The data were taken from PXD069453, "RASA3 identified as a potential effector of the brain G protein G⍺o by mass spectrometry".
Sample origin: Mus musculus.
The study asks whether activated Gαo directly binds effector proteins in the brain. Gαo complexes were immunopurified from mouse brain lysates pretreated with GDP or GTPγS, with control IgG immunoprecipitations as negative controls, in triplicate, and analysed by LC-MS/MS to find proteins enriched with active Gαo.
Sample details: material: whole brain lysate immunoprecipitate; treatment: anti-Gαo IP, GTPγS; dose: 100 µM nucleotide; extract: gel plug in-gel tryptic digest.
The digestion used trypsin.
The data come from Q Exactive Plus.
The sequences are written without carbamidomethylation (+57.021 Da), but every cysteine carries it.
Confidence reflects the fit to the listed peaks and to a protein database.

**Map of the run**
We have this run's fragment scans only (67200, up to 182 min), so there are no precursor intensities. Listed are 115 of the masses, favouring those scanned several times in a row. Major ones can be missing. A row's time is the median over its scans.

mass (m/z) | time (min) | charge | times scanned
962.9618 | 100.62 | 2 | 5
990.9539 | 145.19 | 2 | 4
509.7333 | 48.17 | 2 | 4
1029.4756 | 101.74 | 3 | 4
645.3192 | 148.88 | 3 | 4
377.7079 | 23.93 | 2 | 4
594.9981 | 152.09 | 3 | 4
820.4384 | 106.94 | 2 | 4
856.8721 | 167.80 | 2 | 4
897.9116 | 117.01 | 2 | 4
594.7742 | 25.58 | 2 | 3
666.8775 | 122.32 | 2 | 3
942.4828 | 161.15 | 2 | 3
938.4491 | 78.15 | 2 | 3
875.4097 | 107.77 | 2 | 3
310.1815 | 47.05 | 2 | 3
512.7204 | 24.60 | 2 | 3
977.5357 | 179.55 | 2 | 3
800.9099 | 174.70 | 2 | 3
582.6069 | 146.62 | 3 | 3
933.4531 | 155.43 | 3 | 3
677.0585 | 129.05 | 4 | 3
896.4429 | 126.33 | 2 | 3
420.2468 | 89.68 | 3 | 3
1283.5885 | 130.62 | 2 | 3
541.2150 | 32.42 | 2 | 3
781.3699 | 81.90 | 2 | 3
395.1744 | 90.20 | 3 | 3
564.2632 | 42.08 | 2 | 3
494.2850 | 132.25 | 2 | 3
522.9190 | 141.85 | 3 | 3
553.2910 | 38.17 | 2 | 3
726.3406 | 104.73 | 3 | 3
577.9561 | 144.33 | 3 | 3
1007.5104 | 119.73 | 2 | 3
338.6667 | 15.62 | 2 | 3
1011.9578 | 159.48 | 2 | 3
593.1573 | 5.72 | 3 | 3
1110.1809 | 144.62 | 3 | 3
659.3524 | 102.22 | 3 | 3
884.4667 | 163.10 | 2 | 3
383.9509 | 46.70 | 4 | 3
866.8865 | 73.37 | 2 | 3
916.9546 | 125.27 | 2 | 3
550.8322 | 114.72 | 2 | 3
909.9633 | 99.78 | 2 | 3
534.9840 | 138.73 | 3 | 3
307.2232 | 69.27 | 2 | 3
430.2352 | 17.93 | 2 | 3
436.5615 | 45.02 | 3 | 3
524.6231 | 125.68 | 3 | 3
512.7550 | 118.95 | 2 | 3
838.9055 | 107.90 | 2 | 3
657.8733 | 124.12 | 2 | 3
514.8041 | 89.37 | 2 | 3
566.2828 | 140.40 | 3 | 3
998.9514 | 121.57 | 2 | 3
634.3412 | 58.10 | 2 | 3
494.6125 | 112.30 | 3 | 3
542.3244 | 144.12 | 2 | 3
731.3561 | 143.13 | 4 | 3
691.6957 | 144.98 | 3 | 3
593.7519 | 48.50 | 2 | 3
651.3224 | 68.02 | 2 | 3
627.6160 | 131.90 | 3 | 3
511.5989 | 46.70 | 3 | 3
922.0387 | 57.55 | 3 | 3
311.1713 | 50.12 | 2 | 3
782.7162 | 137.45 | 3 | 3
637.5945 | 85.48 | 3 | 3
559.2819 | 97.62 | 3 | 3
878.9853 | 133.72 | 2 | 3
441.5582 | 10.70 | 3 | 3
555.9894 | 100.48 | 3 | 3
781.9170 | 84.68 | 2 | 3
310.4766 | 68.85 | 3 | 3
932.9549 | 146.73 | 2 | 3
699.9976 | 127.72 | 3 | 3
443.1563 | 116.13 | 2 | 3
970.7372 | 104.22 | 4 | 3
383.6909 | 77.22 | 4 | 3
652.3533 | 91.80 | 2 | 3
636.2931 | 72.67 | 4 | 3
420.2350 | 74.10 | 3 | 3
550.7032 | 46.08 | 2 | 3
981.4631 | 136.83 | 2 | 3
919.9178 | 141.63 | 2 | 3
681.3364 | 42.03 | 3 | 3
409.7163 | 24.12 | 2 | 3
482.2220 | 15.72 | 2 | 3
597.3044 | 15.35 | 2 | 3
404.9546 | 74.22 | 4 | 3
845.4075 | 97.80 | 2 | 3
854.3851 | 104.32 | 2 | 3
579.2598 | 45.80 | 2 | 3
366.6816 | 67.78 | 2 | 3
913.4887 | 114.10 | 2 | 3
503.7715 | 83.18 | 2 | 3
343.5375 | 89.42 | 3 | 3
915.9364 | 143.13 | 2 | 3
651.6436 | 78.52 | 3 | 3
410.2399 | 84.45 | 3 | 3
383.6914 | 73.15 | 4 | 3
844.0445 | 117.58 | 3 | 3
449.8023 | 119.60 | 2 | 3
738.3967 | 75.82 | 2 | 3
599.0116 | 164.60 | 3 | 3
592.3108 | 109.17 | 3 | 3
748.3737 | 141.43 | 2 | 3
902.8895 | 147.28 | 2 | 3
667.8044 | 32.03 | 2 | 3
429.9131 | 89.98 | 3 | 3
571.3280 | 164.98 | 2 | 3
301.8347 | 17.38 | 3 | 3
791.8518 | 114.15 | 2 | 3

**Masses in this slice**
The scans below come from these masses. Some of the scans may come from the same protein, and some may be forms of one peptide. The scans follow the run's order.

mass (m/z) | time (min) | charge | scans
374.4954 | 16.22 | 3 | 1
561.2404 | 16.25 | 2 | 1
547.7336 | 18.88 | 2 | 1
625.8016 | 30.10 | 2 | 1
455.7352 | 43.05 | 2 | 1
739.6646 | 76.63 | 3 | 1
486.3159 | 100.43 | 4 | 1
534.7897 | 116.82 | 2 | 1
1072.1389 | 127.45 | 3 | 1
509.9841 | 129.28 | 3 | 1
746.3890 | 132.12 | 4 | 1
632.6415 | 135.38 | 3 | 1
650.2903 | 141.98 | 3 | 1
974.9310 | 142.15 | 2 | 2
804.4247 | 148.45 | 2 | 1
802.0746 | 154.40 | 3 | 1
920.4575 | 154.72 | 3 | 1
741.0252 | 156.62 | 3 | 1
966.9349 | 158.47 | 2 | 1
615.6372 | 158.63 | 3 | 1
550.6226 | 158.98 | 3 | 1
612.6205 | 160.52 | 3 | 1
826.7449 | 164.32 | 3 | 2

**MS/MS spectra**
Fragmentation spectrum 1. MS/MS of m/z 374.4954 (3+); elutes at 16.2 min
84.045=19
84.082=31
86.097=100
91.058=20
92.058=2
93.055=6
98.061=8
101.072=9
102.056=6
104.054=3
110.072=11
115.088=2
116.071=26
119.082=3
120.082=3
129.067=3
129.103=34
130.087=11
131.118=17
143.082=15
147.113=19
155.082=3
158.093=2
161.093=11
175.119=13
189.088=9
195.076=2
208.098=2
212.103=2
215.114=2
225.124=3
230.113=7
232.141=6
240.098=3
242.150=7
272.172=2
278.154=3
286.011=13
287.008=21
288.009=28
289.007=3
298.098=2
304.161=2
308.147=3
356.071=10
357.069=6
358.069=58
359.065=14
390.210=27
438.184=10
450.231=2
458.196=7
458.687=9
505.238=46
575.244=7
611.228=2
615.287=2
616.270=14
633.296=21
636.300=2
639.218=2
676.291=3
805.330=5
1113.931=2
Labelled peaks:
147.11 → y1 +K
278.15 → y2 +M
438.18 → y3 +C
575.24 → y4 +H
676.29 → y5 +T
805.33 → y6 +E
189.09 → b2 +ST
129.10 → y1-18
130.09 → y1-17
458.20 → y7-18(2+)
458.69 → y7-17(2+)
161.09 → a2
84.05 → imm E-18
84.08 → imm K-17
101.07 → imm Q
102.06 → imm E
104.05 → imm M
110.07 → imm H
First choice: STQETHCMK
Reliability: fairly confident, 90%

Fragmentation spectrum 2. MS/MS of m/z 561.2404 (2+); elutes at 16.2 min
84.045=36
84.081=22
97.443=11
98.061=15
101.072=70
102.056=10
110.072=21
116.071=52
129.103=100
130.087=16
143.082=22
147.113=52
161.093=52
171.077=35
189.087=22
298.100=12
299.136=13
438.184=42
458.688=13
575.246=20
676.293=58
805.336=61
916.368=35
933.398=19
Same neutral mass as scan 1, in a different charge state and at about the same time. Recurring here: scan 1's b2, y1, y3, y4, y5 and y6.
Labelled peaks:
147.11 → y1 +K
438.18 → y3 +CM
575.25 → y4 +H
676.29 → y5 +T
805.34 → y6 +E
933.40 → y7 +Q
189.09 → b2 +ST
129.10 → y1-18
130.09 → y1-17
916.37 → y7-17
458.69 → y7-17(2+)
171.08 → b2-18
299.14 → b3-18
161.09 → a2
298.10 → int. HC
84.05 → imm E-18
84.08 → imm K-17
101.07 → imm Q
102.06 → imm E
110.07 → imm H
First choice: STQETHCMK
Reliability: confident, 99%

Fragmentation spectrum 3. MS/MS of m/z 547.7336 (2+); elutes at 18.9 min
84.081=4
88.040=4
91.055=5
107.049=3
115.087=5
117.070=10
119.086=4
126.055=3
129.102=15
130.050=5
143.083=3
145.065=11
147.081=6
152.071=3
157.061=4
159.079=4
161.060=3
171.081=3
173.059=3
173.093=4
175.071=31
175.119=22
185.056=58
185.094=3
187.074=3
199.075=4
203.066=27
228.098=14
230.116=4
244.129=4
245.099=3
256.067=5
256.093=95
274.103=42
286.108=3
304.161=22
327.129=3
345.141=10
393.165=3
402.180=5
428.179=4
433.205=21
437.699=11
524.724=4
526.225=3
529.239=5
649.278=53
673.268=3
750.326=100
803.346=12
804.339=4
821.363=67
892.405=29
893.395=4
Labelled peaks:
175.12 → y1 +R
304.16 → y2 +E
433.21 → y3 +E
649.28 → y5 +TD
750.33 → y6 +T
821.36 → y7 +A
892.41 → y8 +A
203.07 → b2 +DS
274.10 → b3 +A
345.14 → b4 +A
803.35 → y7-18
804.34 → y7-17
402.18 → y7-18(2+)
437.70 → y8-18(2+)
185.06 → b2-18
256.09 → b3-18
327.13 → b4-18
428.18 → b5-18
88.04 → a1
175.07 → a2
115.09 → int. AA-28
143.08 → int. AA
173.09 → int. AT
244.13 → int. AAT
First choice: DSAATTDEER
Reliability: confident, 99%

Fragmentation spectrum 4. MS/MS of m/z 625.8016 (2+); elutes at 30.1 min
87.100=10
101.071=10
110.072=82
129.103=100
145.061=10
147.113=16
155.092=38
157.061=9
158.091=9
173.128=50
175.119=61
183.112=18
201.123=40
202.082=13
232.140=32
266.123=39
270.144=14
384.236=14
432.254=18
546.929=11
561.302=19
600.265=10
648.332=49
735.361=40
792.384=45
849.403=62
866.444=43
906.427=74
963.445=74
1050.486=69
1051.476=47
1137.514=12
Labelled peaks:
175.12 → y1 +R
232.14 → y2 +G
432.25 → y4 +TV
561.30 → y5 +E
648.33 → y6 +S
735.36 → y7 +S
792.38 → y8 +G
849.40 → y9 +G
906.43 → y10 +G
963.45 → y11 +G
1050.49 → y12 +S
1137.51 → y13 +S
201.12 → b2 +LS
158.09 → y1-17
183.11 → b2-18
270.14 → b3-18
173.13 → a2
145.06 → int. SG
202.08 → int. SGG
First choice: LSSGGGGSSETVGR
Reliability: confident, 99%

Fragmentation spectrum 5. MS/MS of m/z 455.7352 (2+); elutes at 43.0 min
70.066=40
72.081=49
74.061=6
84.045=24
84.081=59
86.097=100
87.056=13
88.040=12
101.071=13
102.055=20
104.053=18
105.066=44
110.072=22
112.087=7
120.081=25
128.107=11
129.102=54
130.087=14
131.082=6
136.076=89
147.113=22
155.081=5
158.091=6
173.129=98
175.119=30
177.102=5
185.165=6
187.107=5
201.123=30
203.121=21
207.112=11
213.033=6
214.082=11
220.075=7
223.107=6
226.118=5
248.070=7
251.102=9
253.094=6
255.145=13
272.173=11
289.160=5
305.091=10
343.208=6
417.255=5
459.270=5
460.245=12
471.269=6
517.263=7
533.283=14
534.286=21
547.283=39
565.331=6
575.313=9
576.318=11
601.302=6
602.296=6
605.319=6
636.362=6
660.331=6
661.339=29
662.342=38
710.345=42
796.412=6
Labelled peaks:
175.12 → y1 +R
272.17 → y2 +P
547.28 → y5 +STS
710.35 → y6 +Y
201.12 → b2 +SL
158.09 → y1-17
255.15 → y2-17
173.13 → a2
223.11 → int. YS-28
251.10 → int. YS
70.07 → imm P
74.06 → imm T
86.10 → imm L/I
112.09 → imm R-17
136.08 → imm Y
First choice: SLYSTSPR
Reliability: confident, 99%

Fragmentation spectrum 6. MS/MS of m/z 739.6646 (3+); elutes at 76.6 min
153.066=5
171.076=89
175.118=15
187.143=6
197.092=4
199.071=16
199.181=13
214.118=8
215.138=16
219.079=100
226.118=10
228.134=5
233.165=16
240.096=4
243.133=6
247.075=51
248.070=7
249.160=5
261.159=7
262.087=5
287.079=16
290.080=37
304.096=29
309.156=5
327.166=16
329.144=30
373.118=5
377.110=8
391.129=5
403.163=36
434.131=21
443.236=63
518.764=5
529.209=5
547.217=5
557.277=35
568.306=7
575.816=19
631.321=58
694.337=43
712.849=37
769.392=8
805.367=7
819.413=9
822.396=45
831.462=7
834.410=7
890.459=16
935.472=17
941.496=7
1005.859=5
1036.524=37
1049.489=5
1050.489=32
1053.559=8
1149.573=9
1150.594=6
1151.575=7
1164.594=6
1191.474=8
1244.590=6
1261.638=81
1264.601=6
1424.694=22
Labelled peaks:
175.12 → y1 +R
443.24 → y4 +PNG
557.28 → y5 +N
694.34 → y6 +H
822.40 → y7 +Q
935.47 → y8 +I
1036.52 → y9 +T
518.76 → y9(2+)
1164.59 → y10 +Q
1261.64 → y11 +P
631.32 → y11(2+)
1424.69 → y12 +Y
712.85 → y12(2+)
769.39 → y13(2+) +I
247.08 → b2 +DM
304.10 → b3 +G
391.13 → b4 +S
805.37 → y7-17
1244.59 → y11-17
373.12 → b4-18
219.08 → a2
187.14 → int. TI-28
215.14 → int. TI
226.12 → int. PQ
243.13 → int. EI
248.07 → int. SC
262.09 → int. CE-28
290.08 → int. CE
309.16 → int. PQT-18
327.17 → int. PQT
377.11 → int. SCE
403.16 → int. CEI
434.13 → int. GSCE
568.31 → int. PQTIQ
First choice: DMGSCEIYPQTIQHNPNGR
Reliability: confident, 99%

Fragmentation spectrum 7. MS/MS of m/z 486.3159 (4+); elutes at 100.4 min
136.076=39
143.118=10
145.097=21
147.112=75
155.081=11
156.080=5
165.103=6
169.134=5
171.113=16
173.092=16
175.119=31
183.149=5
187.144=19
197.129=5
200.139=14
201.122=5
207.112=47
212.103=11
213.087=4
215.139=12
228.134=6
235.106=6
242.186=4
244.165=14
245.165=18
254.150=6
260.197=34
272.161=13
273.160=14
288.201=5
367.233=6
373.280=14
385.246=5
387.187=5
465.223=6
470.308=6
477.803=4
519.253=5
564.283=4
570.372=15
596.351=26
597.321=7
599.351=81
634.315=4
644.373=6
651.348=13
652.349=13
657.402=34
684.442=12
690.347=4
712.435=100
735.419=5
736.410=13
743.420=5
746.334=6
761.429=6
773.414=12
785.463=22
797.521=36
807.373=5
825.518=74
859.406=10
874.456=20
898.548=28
Labelled peaks: none
First choice: not identified

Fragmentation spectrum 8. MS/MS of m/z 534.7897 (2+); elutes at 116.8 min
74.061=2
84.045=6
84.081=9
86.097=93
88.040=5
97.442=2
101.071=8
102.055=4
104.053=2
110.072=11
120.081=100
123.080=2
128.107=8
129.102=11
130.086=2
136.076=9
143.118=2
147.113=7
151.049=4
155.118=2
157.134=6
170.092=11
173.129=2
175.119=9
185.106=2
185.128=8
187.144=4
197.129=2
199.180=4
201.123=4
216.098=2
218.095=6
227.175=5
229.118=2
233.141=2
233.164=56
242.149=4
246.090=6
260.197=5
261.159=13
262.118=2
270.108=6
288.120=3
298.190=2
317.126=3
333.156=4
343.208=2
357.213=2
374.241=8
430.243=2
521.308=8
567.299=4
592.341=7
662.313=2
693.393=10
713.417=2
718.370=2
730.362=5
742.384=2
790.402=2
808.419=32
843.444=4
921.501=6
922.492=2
Labelled peaks:
147.11 → y1 +K
260.20 → y2 +L
374.24 → y3 +N
521.31 → y4 +F
592.34 → y5 +A
693.39 → y6 +T
808.42 → y7 +D
921.50 → y8 +L
261.16 → b2 +FL
129.10 → y1-18
130.09 → y1-17
357.21 → y3-17
790.40 → y7-18
233.16 → a2
201.12 → int. LD-28
229.12 → int. LD
262.12 → int. FN
270.11 → int. DTA-18
288.12 → int. DTA
333.16 → int. AFN
74.06 → imm T
84.08 → imm K-17
86.10 → imm L/I
88.04 → imm D
120.08 → imm F
First choice: FLDTAFNLK
Reliability: confident, 99%

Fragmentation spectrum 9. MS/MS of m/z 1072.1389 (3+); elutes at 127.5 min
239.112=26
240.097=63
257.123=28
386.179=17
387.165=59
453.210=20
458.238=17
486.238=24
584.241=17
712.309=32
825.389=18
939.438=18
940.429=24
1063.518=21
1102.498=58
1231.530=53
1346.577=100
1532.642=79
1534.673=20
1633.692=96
Labelled peaks:
453.21 → y3 +YDR
584.24 → y4 +M
712.31 → y5 +Q
825.39 → y6 +I
939.44 → y7 +N
1102.50 → y8 +Y
1231.53 → y9 +E
1346.58 → y10 +D
1532.64 → y11 +W
1633.69 → y12 +T
257.12 → b2 +QQ
1534.67 → y25-18(2+)
239.11 → b2-18
240.10 → b2-17
386.18 → b3-18
387.17 → b3-17
486.24 → b4-17
458.24 → int. AVTW
First choice: QQFVEYDKNSDGAVTWDEYNIQMYDR
Reliability: fairly confident, 90%

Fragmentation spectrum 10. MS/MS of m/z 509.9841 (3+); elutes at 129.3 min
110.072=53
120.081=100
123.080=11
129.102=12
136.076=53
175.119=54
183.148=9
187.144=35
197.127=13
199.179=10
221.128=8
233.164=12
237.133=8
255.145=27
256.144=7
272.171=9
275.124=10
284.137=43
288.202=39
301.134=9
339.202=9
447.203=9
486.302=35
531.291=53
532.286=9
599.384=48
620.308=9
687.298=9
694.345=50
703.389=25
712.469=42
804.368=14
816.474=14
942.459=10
Labelled peaks:
175.12 → y1 +R
272.17 → y2 +P
486.30 → y4 +TL
599.38 → y5 +I
712.47 → y6 +L
237.13 → b2 +VH
703.39 → b6
816.47 → b7 +I
255.15 → y2-17
339.20 → int. PIQ
110.07 → imm H
First choice: VHPIQQILITLPR
Reliability: confident, 99%

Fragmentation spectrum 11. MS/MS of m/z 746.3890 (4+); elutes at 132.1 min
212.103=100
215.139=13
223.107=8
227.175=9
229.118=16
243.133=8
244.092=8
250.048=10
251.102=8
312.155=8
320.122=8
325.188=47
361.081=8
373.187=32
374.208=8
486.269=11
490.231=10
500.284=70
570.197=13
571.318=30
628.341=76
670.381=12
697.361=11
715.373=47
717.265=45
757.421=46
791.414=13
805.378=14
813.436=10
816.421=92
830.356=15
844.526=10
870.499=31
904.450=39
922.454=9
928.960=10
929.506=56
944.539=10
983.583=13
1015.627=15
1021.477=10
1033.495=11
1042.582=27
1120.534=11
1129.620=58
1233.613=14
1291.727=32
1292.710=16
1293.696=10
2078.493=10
Labelled peaks:
500.28 → y4
628.34 → y5 +Q
715.37 → y6 +S
816.42 → y7 +T
929.51 → y8 +L
1042.58 → y9 +L
1129.62 → y10 +S
928.96 → y16(2+)
697.36 → y6-18
1233.61 → b22-17(2+)
212.10 → int. PN
215.14 → int. LT
223.11 → int. YS-28
227.18 → int. LL
229.12 → int. LD
244.09 → int. EN
251.10 → int. YS
325.19 → int. PNL
373.19 → int. PFQ
486.27 → int. LPFQ
First choice: TSPNLPFQIKPSENHYSLLTSQPLDR
Reliability: fairly confident, 90%

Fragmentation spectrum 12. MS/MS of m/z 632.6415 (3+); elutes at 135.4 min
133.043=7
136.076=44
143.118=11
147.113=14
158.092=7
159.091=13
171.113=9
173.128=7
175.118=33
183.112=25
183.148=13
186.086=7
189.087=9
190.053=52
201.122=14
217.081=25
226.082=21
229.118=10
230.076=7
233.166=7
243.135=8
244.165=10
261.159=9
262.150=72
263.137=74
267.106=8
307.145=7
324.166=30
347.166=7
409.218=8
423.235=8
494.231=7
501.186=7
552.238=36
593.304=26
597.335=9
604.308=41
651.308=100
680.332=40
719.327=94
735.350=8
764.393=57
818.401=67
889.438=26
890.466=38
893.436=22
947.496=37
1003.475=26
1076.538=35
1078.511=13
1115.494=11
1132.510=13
Labelled peaks:
175.12 → y1 +R
262.15 → y2 +S
604.31 → y5 +NLD
719.33 → y6 +D
818.40 → y7 +V
889.44 → y8 +A
1003.48 → y9 +N
1132.51 → y10 +E
267.11 → b2 +HE
552.24 → b5 +GLD
651.31 → b6 +V
764.39 → b7 +I
893.44 → b8 +E
1078.51 → b10 +NA
158.09 → y1-17
1115.49 → y10-17
143.12 → int. GL-28
171.11 → int. GL
186.09 → int. NA
201.12 → int. LD-28
229.12 → int. LD
230.08 → int. DN
243.14 → int. IE
First choice: HEGLDVIENAVDNLDSR
Reliability: confident, 99%

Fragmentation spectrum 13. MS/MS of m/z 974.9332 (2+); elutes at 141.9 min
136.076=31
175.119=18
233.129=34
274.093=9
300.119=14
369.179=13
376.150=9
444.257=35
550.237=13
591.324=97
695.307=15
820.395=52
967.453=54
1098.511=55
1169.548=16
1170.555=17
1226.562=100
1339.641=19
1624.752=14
Labelled peaks:
175.12 → y1 +R
444.26 → y4 +PTA
591.32 → y5 +F
820.40 → y8 +GGD
967.45 → y9 +F
1098.51 → y10 +M
1169.55 → y11 +A
1226.56 → y12 +G
1339.64 → y13 +L
376.15 → b3 +YPD
1624.75 → y16-64
233.13 → a2
300.12 → int. PDS
136.08 → imm Y
1170.56 → y11 13C
First choice: YPDSM(+15.99)LGAMFGGDFPTAR
Reliability: confident, 99%

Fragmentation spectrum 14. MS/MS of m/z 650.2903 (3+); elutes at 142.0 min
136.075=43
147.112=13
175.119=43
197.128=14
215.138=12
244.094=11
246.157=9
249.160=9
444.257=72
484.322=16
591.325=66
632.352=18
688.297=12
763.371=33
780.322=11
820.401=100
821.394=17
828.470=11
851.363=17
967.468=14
The same neutral mass as scan 13, in a different charge state and at about the same time. The peaks in common include that scan's y1, y4, y5, y8 and y9.
Labelled peaks:
175.12 → y1 +R
246.16 → y2 +A
444.26 → y4 +PT
591.33 → y5 +F
763.37 → y7 +GD
820.40 → y8 +G
967.47 → y9 +F
780.32 → b7
851.36 → b8 +A
136.08 → imm Y
First choice: YPDSM(+15.99)LGAMFGGDFPTAR
Reliability: fairly confident, 95%

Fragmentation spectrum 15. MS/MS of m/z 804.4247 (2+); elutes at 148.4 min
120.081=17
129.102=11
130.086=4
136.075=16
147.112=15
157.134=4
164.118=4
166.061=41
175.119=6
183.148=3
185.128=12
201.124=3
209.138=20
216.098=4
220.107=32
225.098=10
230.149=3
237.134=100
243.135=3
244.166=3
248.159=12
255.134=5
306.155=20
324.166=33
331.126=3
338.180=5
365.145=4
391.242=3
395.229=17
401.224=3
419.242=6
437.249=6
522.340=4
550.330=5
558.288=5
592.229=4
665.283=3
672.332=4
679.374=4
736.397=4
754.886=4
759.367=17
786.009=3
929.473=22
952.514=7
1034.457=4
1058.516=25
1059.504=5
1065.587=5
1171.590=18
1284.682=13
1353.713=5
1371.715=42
Labelled peaks:
147.11 → y1 +K
248.16 → y2 +T
395.23 → y3 +F
558.29 → y4 +Y
672.33 → y5 +N
759.37 → y6 +S
929.47 → y8 +GI
1058.52 → y9 +E
1171.59 → y10 +L
1284.68 → y11 +L
1371.72 → y12 +S
754.89 → y13(2+) +H
237.13 → b2 +VH
324.17 → b3 +S
437.25 → b4 +L
550.33 → b5 +L
679.37 → b6 +E
736.40 → b7 +G
129.10 → y1-18
130.09 → y1-17
230.15 → y2-18
1353.71 → y12-18
306.16 → b3-18
419.24 → b4-18
209.14 → a2
522.34 → a5
201.12 → int. SL
225.10 → int. HS
243.14 → int. LE
338.18 → int. HSL
365.15 → int. SNY
120.08 → imm F
136.08 → imm Y
First choice: VHSLLEGISNYFTK
Reliability: confident, 99%

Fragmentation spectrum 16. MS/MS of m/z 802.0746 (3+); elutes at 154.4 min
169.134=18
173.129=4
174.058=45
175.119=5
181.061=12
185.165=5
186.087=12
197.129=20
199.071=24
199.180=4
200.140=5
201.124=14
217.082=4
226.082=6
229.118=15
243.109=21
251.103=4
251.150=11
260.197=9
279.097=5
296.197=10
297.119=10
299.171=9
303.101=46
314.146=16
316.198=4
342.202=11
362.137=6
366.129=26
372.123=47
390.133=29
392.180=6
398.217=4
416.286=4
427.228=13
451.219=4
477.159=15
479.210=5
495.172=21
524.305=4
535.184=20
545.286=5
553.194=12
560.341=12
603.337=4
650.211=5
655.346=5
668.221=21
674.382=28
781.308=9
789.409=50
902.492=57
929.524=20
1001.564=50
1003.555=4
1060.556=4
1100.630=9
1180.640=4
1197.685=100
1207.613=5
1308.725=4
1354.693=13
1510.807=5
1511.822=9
Labelled peaks:
260.20 → y2 +IK
416.29 → y4 +GV
560.34 → y6 +GS
674.38 → y7 +N
789.41 → y8 +D
902.49 → y9 +I
1001.56 → y10 +V
1100.63 → y11 +V
1197.69 → y12 +P
1510.81 → y15 +ANQ
174.06 → b1 +(+42.01)-M
303.10 → b2 +E
390.13 → b3 +S
553.19 → b4 +Y
668.22 → b5 +D
781.31 → b6 +I
1308.73 → y13-17
372.12 → b3-18
535.18 → b4-18
650.21 → b5-18
362.14 → a3
169.13 → int. PV-28
186.09 → int. AN
197.13 → int. PV
199.07 → int. ES-18
201.12 → int. DI-28
217.08 → int. ES
229.12 → int. DI
243.11 → int. NQ
251.10 → int. SY
279.10 → int. YD
296.20 → int. PVV
299.17 → int. IAN
314.15 → int. ANQ
342.20 → int. DII
366.13 → int. SYD
392.18 → int. YDI
427.23 → int. IANQ
479.21 → int. SYDI
495.17 → int. ESYD
524.31 → int. PVVID
1511.82 → y15 13C
First choice: (+42.01)-MESYDIIANQPVVIDNGSGVIK
Reliability: confident, 99%

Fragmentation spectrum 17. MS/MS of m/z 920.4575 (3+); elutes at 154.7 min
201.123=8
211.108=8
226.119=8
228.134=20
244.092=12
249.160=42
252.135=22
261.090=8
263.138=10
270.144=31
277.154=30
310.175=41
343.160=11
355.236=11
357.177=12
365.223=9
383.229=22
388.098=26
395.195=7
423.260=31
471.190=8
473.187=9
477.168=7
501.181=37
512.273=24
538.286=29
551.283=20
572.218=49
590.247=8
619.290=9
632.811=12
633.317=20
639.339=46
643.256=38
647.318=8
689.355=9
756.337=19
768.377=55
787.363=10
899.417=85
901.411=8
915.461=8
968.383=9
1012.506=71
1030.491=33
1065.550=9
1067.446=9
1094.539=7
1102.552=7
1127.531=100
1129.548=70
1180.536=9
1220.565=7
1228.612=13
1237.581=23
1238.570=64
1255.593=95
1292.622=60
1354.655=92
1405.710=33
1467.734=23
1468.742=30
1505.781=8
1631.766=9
Labelled peaks:
310.18 → y2 +YK
423.26 → y3 +L
538.29 → y4 +D
639.34 → y5 +T
768.38 → y6 +E
899.42 → y7 +M
1012.51 → y8 +L
1127.53 → y9 +D
1255.59 → y10 +Q
1354.66 → y11 +V
1467.73 → y12 +I
270.14 → b3 +APT
383.23 → b4 +I
512.27 → b5 +E
787.36 → b7 +QM(+15.99)
915.46 → b8 +K
1030.49 → b9 +D
1129.55 → b10 +V
1292.62 → b11 +Y
1405.71 → b12 +I
1237.58 → y10-18
1238.57 → y10-17
619.29 → y10-18(2+)
1180.54 → y19-17(2+)
252.14 → b3-18
365.22 → b4-18
1065.55 → b10-64
1102.55 → b19-18(2+)
355.24 → a4
228.13 → int. VQ
244.09 → int. QD
249.16 → int. YI-28
261.09 → int. ME
263.14 → int. VY
277.15 → int. YI
343.16 → int. VQD
357.18 → int. QDL
477.17 → int. METD
1468.74 → y12 13C
First choice: APTIEQM(+15.99)KDVYIVQDLMETDLYK
Reliability: confident, 99%

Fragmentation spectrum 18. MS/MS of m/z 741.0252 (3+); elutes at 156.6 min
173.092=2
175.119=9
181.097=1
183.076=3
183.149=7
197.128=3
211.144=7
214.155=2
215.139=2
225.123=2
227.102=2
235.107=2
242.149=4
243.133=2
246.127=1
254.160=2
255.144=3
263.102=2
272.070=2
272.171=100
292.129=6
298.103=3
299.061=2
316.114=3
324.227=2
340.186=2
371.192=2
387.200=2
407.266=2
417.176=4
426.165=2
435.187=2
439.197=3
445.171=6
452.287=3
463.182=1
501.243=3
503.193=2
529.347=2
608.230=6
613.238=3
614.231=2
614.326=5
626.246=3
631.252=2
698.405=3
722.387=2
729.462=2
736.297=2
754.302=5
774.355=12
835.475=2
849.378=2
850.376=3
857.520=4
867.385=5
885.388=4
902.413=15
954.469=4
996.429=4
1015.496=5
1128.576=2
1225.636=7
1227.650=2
Labelled peaks:
175.12 → y1 +R
272.17 → y2 +P
387.20 → y3 +D
501.24 → y4 +N
614.33 → y5 +L
774.36 → y6 +C
902.41 → y7 +Q
1015.50 → y8 +I
1128.58 → y9 +L
1225.64 → y10 +P
316.11 → b3 +EAD
463.18 → b4 +F
626.25 → b5 +Y
754.30 → b6 +Q
867.39 → b7 +I
996.43 → b8 +E
254.16 → y2-18
255.14 → y2-17
885.39 → y7-17
183.08 → b2-18
298.10 → b3-18
445.17 → b4-18
608.23 → b5-18
736.30 → b6-18
849.38 → b7-18
173.09 → a2
435.19 → a4
183.15 → int. PL-28
211.14 → int. PL
214.16 → int. QI-28
215.14 → int. IE-28
225.12 → int. IE-18
227.10 → int. EP
235.11 → int. DF-28
242.15 → int. QI
243.13 → int. IE
263.10 → int. DF
292.13 → int. YQ
324.23 → int. PLI
340.19 → int. IEP
371.19 → int. QIE
426.17 → int. DFY
439.20 → int. FYQ
452.29 → int. PLIQ
503.19 → int. CLND
850.38 → b7-18 13C
First choice: EADFYQIEPLIQCLNDPR
Reliability: confident, 99%

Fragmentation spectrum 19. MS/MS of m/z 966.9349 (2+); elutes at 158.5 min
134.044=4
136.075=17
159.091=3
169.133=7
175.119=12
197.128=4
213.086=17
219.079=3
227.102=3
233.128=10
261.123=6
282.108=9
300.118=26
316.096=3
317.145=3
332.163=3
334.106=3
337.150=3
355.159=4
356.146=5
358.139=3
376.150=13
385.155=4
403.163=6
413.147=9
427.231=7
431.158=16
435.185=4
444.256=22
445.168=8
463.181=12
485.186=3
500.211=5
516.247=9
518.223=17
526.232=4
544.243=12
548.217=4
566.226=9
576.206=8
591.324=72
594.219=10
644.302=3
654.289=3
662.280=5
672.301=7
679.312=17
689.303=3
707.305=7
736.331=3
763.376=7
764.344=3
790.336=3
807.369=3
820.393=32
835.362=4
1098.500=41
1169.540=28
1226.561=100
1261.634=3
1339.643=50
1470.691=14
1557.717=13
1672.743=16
Against scan 14, this peptide measures about 15.99 Da lighter. Recurring here: scan 14's y1, y4, y5, y7 and y8. Shifted by that mass: that scan's b8 to 835.36.
Labelled peaks:
175.12 → y1 +R
444.26 → y4 +PTA
591.32 → y5 +F
763.38 → y7 +GD
820.39 → y8 +G
1098.50 → y10 +MF
1169.54 → y11 +A
1226.56 → y12 +G
1339.64 → y13 +L
1470.69 → y14 +M
1557.72 → y15 +S
1672.74 → y16 +D
261.12 → b2 +YP
376.15 → b3 +D
463.18 → b4 +S
594.22 → b5 +M
707.31 → b6 +L
835.36 → b8 +GA
427.23 → y4-17
358.14 → b3-18
445.17 → b4-18
576.21 → b5-18
233.13 → a2
435.19 → a4
566.23 → a5
679.31 → a6
807.37 → a8
213.09 → int. PD
219.08 → int. SM
282.11 → int. PDS-18
300.12 → int. PDS
316.10 → int. DSM-18
332.16 → int. SML
334.11 → int. DSM
431.16 → int. PDSM
544.24 → int. PDSML
136.08 → imm Y
First choice: YPDSMLGAMFGGDFPTAR
Reliability: confident, 99%

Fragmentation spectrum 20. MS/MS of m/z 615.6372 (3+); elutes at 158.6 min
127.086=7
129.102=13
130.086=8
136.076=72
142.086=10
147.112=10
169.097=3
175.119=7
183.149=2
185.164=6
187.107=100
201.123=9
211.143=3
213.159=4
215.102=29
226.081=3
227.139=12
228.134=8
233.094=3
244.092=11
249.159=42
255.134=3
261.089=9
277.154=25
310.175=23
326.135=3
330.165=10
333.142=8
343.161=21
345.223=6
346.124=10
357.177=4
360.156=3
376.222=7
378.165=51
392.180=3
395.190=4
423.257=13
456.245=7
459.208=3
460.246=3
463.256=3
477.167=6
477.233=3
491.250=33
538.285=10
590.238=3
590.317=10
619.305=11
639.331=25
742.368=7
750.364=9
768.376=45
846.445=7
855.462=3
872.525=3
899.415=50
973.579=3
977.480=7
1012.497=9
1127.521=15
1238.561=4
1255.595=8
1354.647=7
Relative to scan 17, this peptide measures about 914.46 Da lighter. Recurring here: scan 17's y4, y5, y6, y7, y8, y9, y10 and y11. Moved by the same mass: that scan's b11 to 378.17 (b3 here), b12 to 491.25 (b4 here).
Labelled peaks:
147.11 → y1 +K
310.18 → y2 +Y
423.26 → y3 +L
538.29 → y4 +D
639.33 → y5 +T
768.38 → y6 +E
899.42 → y7 +M
1012.50 → y8 +L
1127.52 → y9 +D
1255.60 → y10 +Q
1354.65 → y11 +V
215.10 → b2 +DV
378.17 → b3 +Y
491.25 → b4 +I
590.32 → b5 +V
129.10 → y1-18
130.09 → y1-17
750.36 → y6-18
1238.56 → y10-17
360.16 → b3-18
187.11 → a2
463.26 → a4
185.16 → int. IV-28
213.16 → int. IV
228.13 → int. VQ
233.09 → int. ME-28
244.09 → int. QD
249.16 → int. YI-28
261.09 → int. ME
277.15 → int. YI
330.17 → int. TDL
343.16 → int. VQD
346.12 → int. ETD
357.18 → int. QDL
376.22 → int. VYI
392.18 → int. DLY
456.25 → int. IVQD
459.21 → int. ETDL
477.17 → int. METD
136.08 → imm Y
First choice: DVYIVQDLMETDLYK
Reliability: confident, 99%

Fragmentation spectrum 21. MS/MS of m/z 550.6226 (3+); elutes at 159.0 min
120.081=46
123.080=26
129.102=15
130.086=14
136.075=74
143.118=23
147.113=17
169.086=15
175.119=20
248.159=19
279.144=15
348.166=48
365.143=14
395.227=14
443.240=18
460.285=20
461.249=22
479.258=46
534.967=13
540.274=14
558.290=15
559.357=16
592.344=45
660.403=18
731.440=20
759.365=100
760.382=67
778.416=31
Compared with scan 15, the neutral mass is about 42.01 Da heavier. Shared peaks include scan 15's y1, y2, y3, y4 and y6. Moved by the same mass: that scan's b2 to 279.14, b4 to 479.26, b5 to 592.34.
Labelled peaks:
147.11 → y1 +K
248.16 → y2 +T
395.23 → y3 +F
558.29 → y4 +Y
759.37 → y6 +SN
279.14 → b2 +(+42.01)-VH
479.26 → b4 +SL
592.34 → b5 +L
129.10 → y1-18
130.09 → y1-17
540.27 → y4-18
348.17 → b3-18
461.25 → b4-18
365.14 → int. SNY
120.08 → imm F
136.08 → imm Y
First choice: (+42.01)-VHSLLEGISNYFTK
Reliability: fairly confident, 90%

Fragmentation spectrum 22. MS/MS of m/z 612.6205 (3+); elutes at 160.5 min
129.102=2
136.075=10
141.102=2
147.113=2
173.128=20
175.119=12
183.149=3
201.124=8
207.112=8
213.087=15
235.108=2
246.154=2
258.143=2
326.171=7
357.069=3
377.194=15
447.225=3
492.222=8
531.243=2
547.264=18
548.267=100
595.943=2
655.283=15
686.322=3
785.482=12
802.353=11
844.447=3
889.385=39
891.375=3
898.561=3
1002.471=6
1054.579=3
Labelled peaks:
175.12 → y1 +R
246.15 → y2 +A
377.19 → y3 +M
492.22 → y4 +D
655.28 → y5 +Y
802.35 → y6 +F
889.39 → y7 +S
1002.47 → y8 +I
201.12 → b2 +TV
258.14 → b3 +G
686.32 → b7-17
173.13 → a2
207.11 → int. SF-28
235.11 → int. SF
136.08 → imm Y
First choice: TVGMLSNMISFYDMAR
Reliability: confident, 99%

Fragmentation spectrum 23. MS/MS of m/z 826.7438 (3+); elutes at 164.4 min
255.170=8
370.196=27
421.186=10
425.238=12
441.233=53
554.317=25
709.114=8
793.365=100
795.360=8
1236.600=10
Labelled peaks:
421.19 → y4
793.37 → y8
1236.60 → y13
255.17 → b2 +(+42.01)-VL
370.20 → b3 +D
441.23 → b4 +A
554.32 → b5 +L
First choice: (+42.01)-VLDALFPCVQGGTTAIPGAFGCGK
Reliability: tentative, 40%
Next best: another sequence or form (tentative, 60%)

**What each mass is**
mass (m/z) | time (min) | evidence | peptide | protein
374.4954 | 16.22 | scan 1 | STQETHCMK | Trim21
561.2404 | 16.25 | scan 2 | STQETHCMK | Trim21
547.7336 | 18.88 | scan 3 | DSAATTDEER | Ddb1
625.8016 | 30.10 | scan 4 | LSSGGGGSSETVGR | Arhgef17
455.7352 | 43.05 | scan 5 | SLYSTSPR | Grip1
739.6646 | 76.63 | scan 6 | DMGSCEIYPQTIQHNPNGR | Copb2
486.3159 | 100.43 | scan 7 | unlabelled | -
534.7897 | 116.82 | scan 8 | FLDTAFNLK | Ogdhl
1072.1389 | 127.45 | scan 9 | QQFVEYDKNSDGAVTWDEYNIQMYDR | Rcn2
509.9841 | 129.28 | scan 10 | VHPIQQILITLPR | Srgap3
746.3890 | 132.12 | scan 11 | TSPNLPFQIKPSENHYSLLTSQPLDR | Pcdhgc5
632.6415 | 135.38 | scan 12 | HEGLDVIENAVDNLDSR | Srgap3
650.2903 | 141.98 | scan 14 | YPDSM(+15.99)LGAMFGGDFPTAR | Kctd6
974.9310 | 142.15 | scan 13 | YPDSM(+15.99)LGAMFGGDFPTAR | Kctd6
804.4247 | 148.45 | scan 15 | VHSLLEGISNYFTK | Kctd6
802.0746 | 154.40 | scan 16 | (+42.01)-MESYDIIANQPVVIDNGSGVIK | Actr1b
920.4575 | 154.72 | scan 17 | APTIEQM(+15.99)KDVYIVQDLMETDLYK | Mapk1
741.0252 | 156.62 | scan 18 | EADFYQIEPLIQCLNDPR | Kctd6
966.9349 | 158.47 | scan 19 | YPDSMLGAMFGGDFPTAR | Kctd6
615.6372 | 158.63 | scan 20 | DVYIVQDLMETDLYK | Mapk1 (or a close relative)
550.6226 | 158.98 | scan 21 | (+42.01)-VHSLLEGISNYFTK | Kctd6
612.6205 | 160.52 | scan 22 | TVGMLSNMISFYDMAR | Atp6v1a
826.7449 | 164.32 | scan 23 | (+42.01)-VLDALFPCVQGGTTAIPGAFGCGK (only a guess) | Atp6v1a, if the peptide is right

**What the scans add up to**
- Scans 10 and 12: 2 peptides of SLIT-ROBO Rho GTPase-activating protein 3 (Srgap3, Q812A2). These scans cover residues 296-312 and 613-625 of its 1099 residues.
- Scans 13, 14, 15, 18, 19 and 21: 3 peptides of BTB/POZ domain-containing protein KCTD6 (Kctd6, Q8BNL5). These scans cover residues 33-50, 92-109 and 149-162 of its 237 residues.
- Scans 17 and 20: 2 peptides of Mitogen-activated protein kinase 1 (Mapk1, P63085). These scans cover residues 90-112 of its 358 residues. 1 of the peptides could also come from a close relative.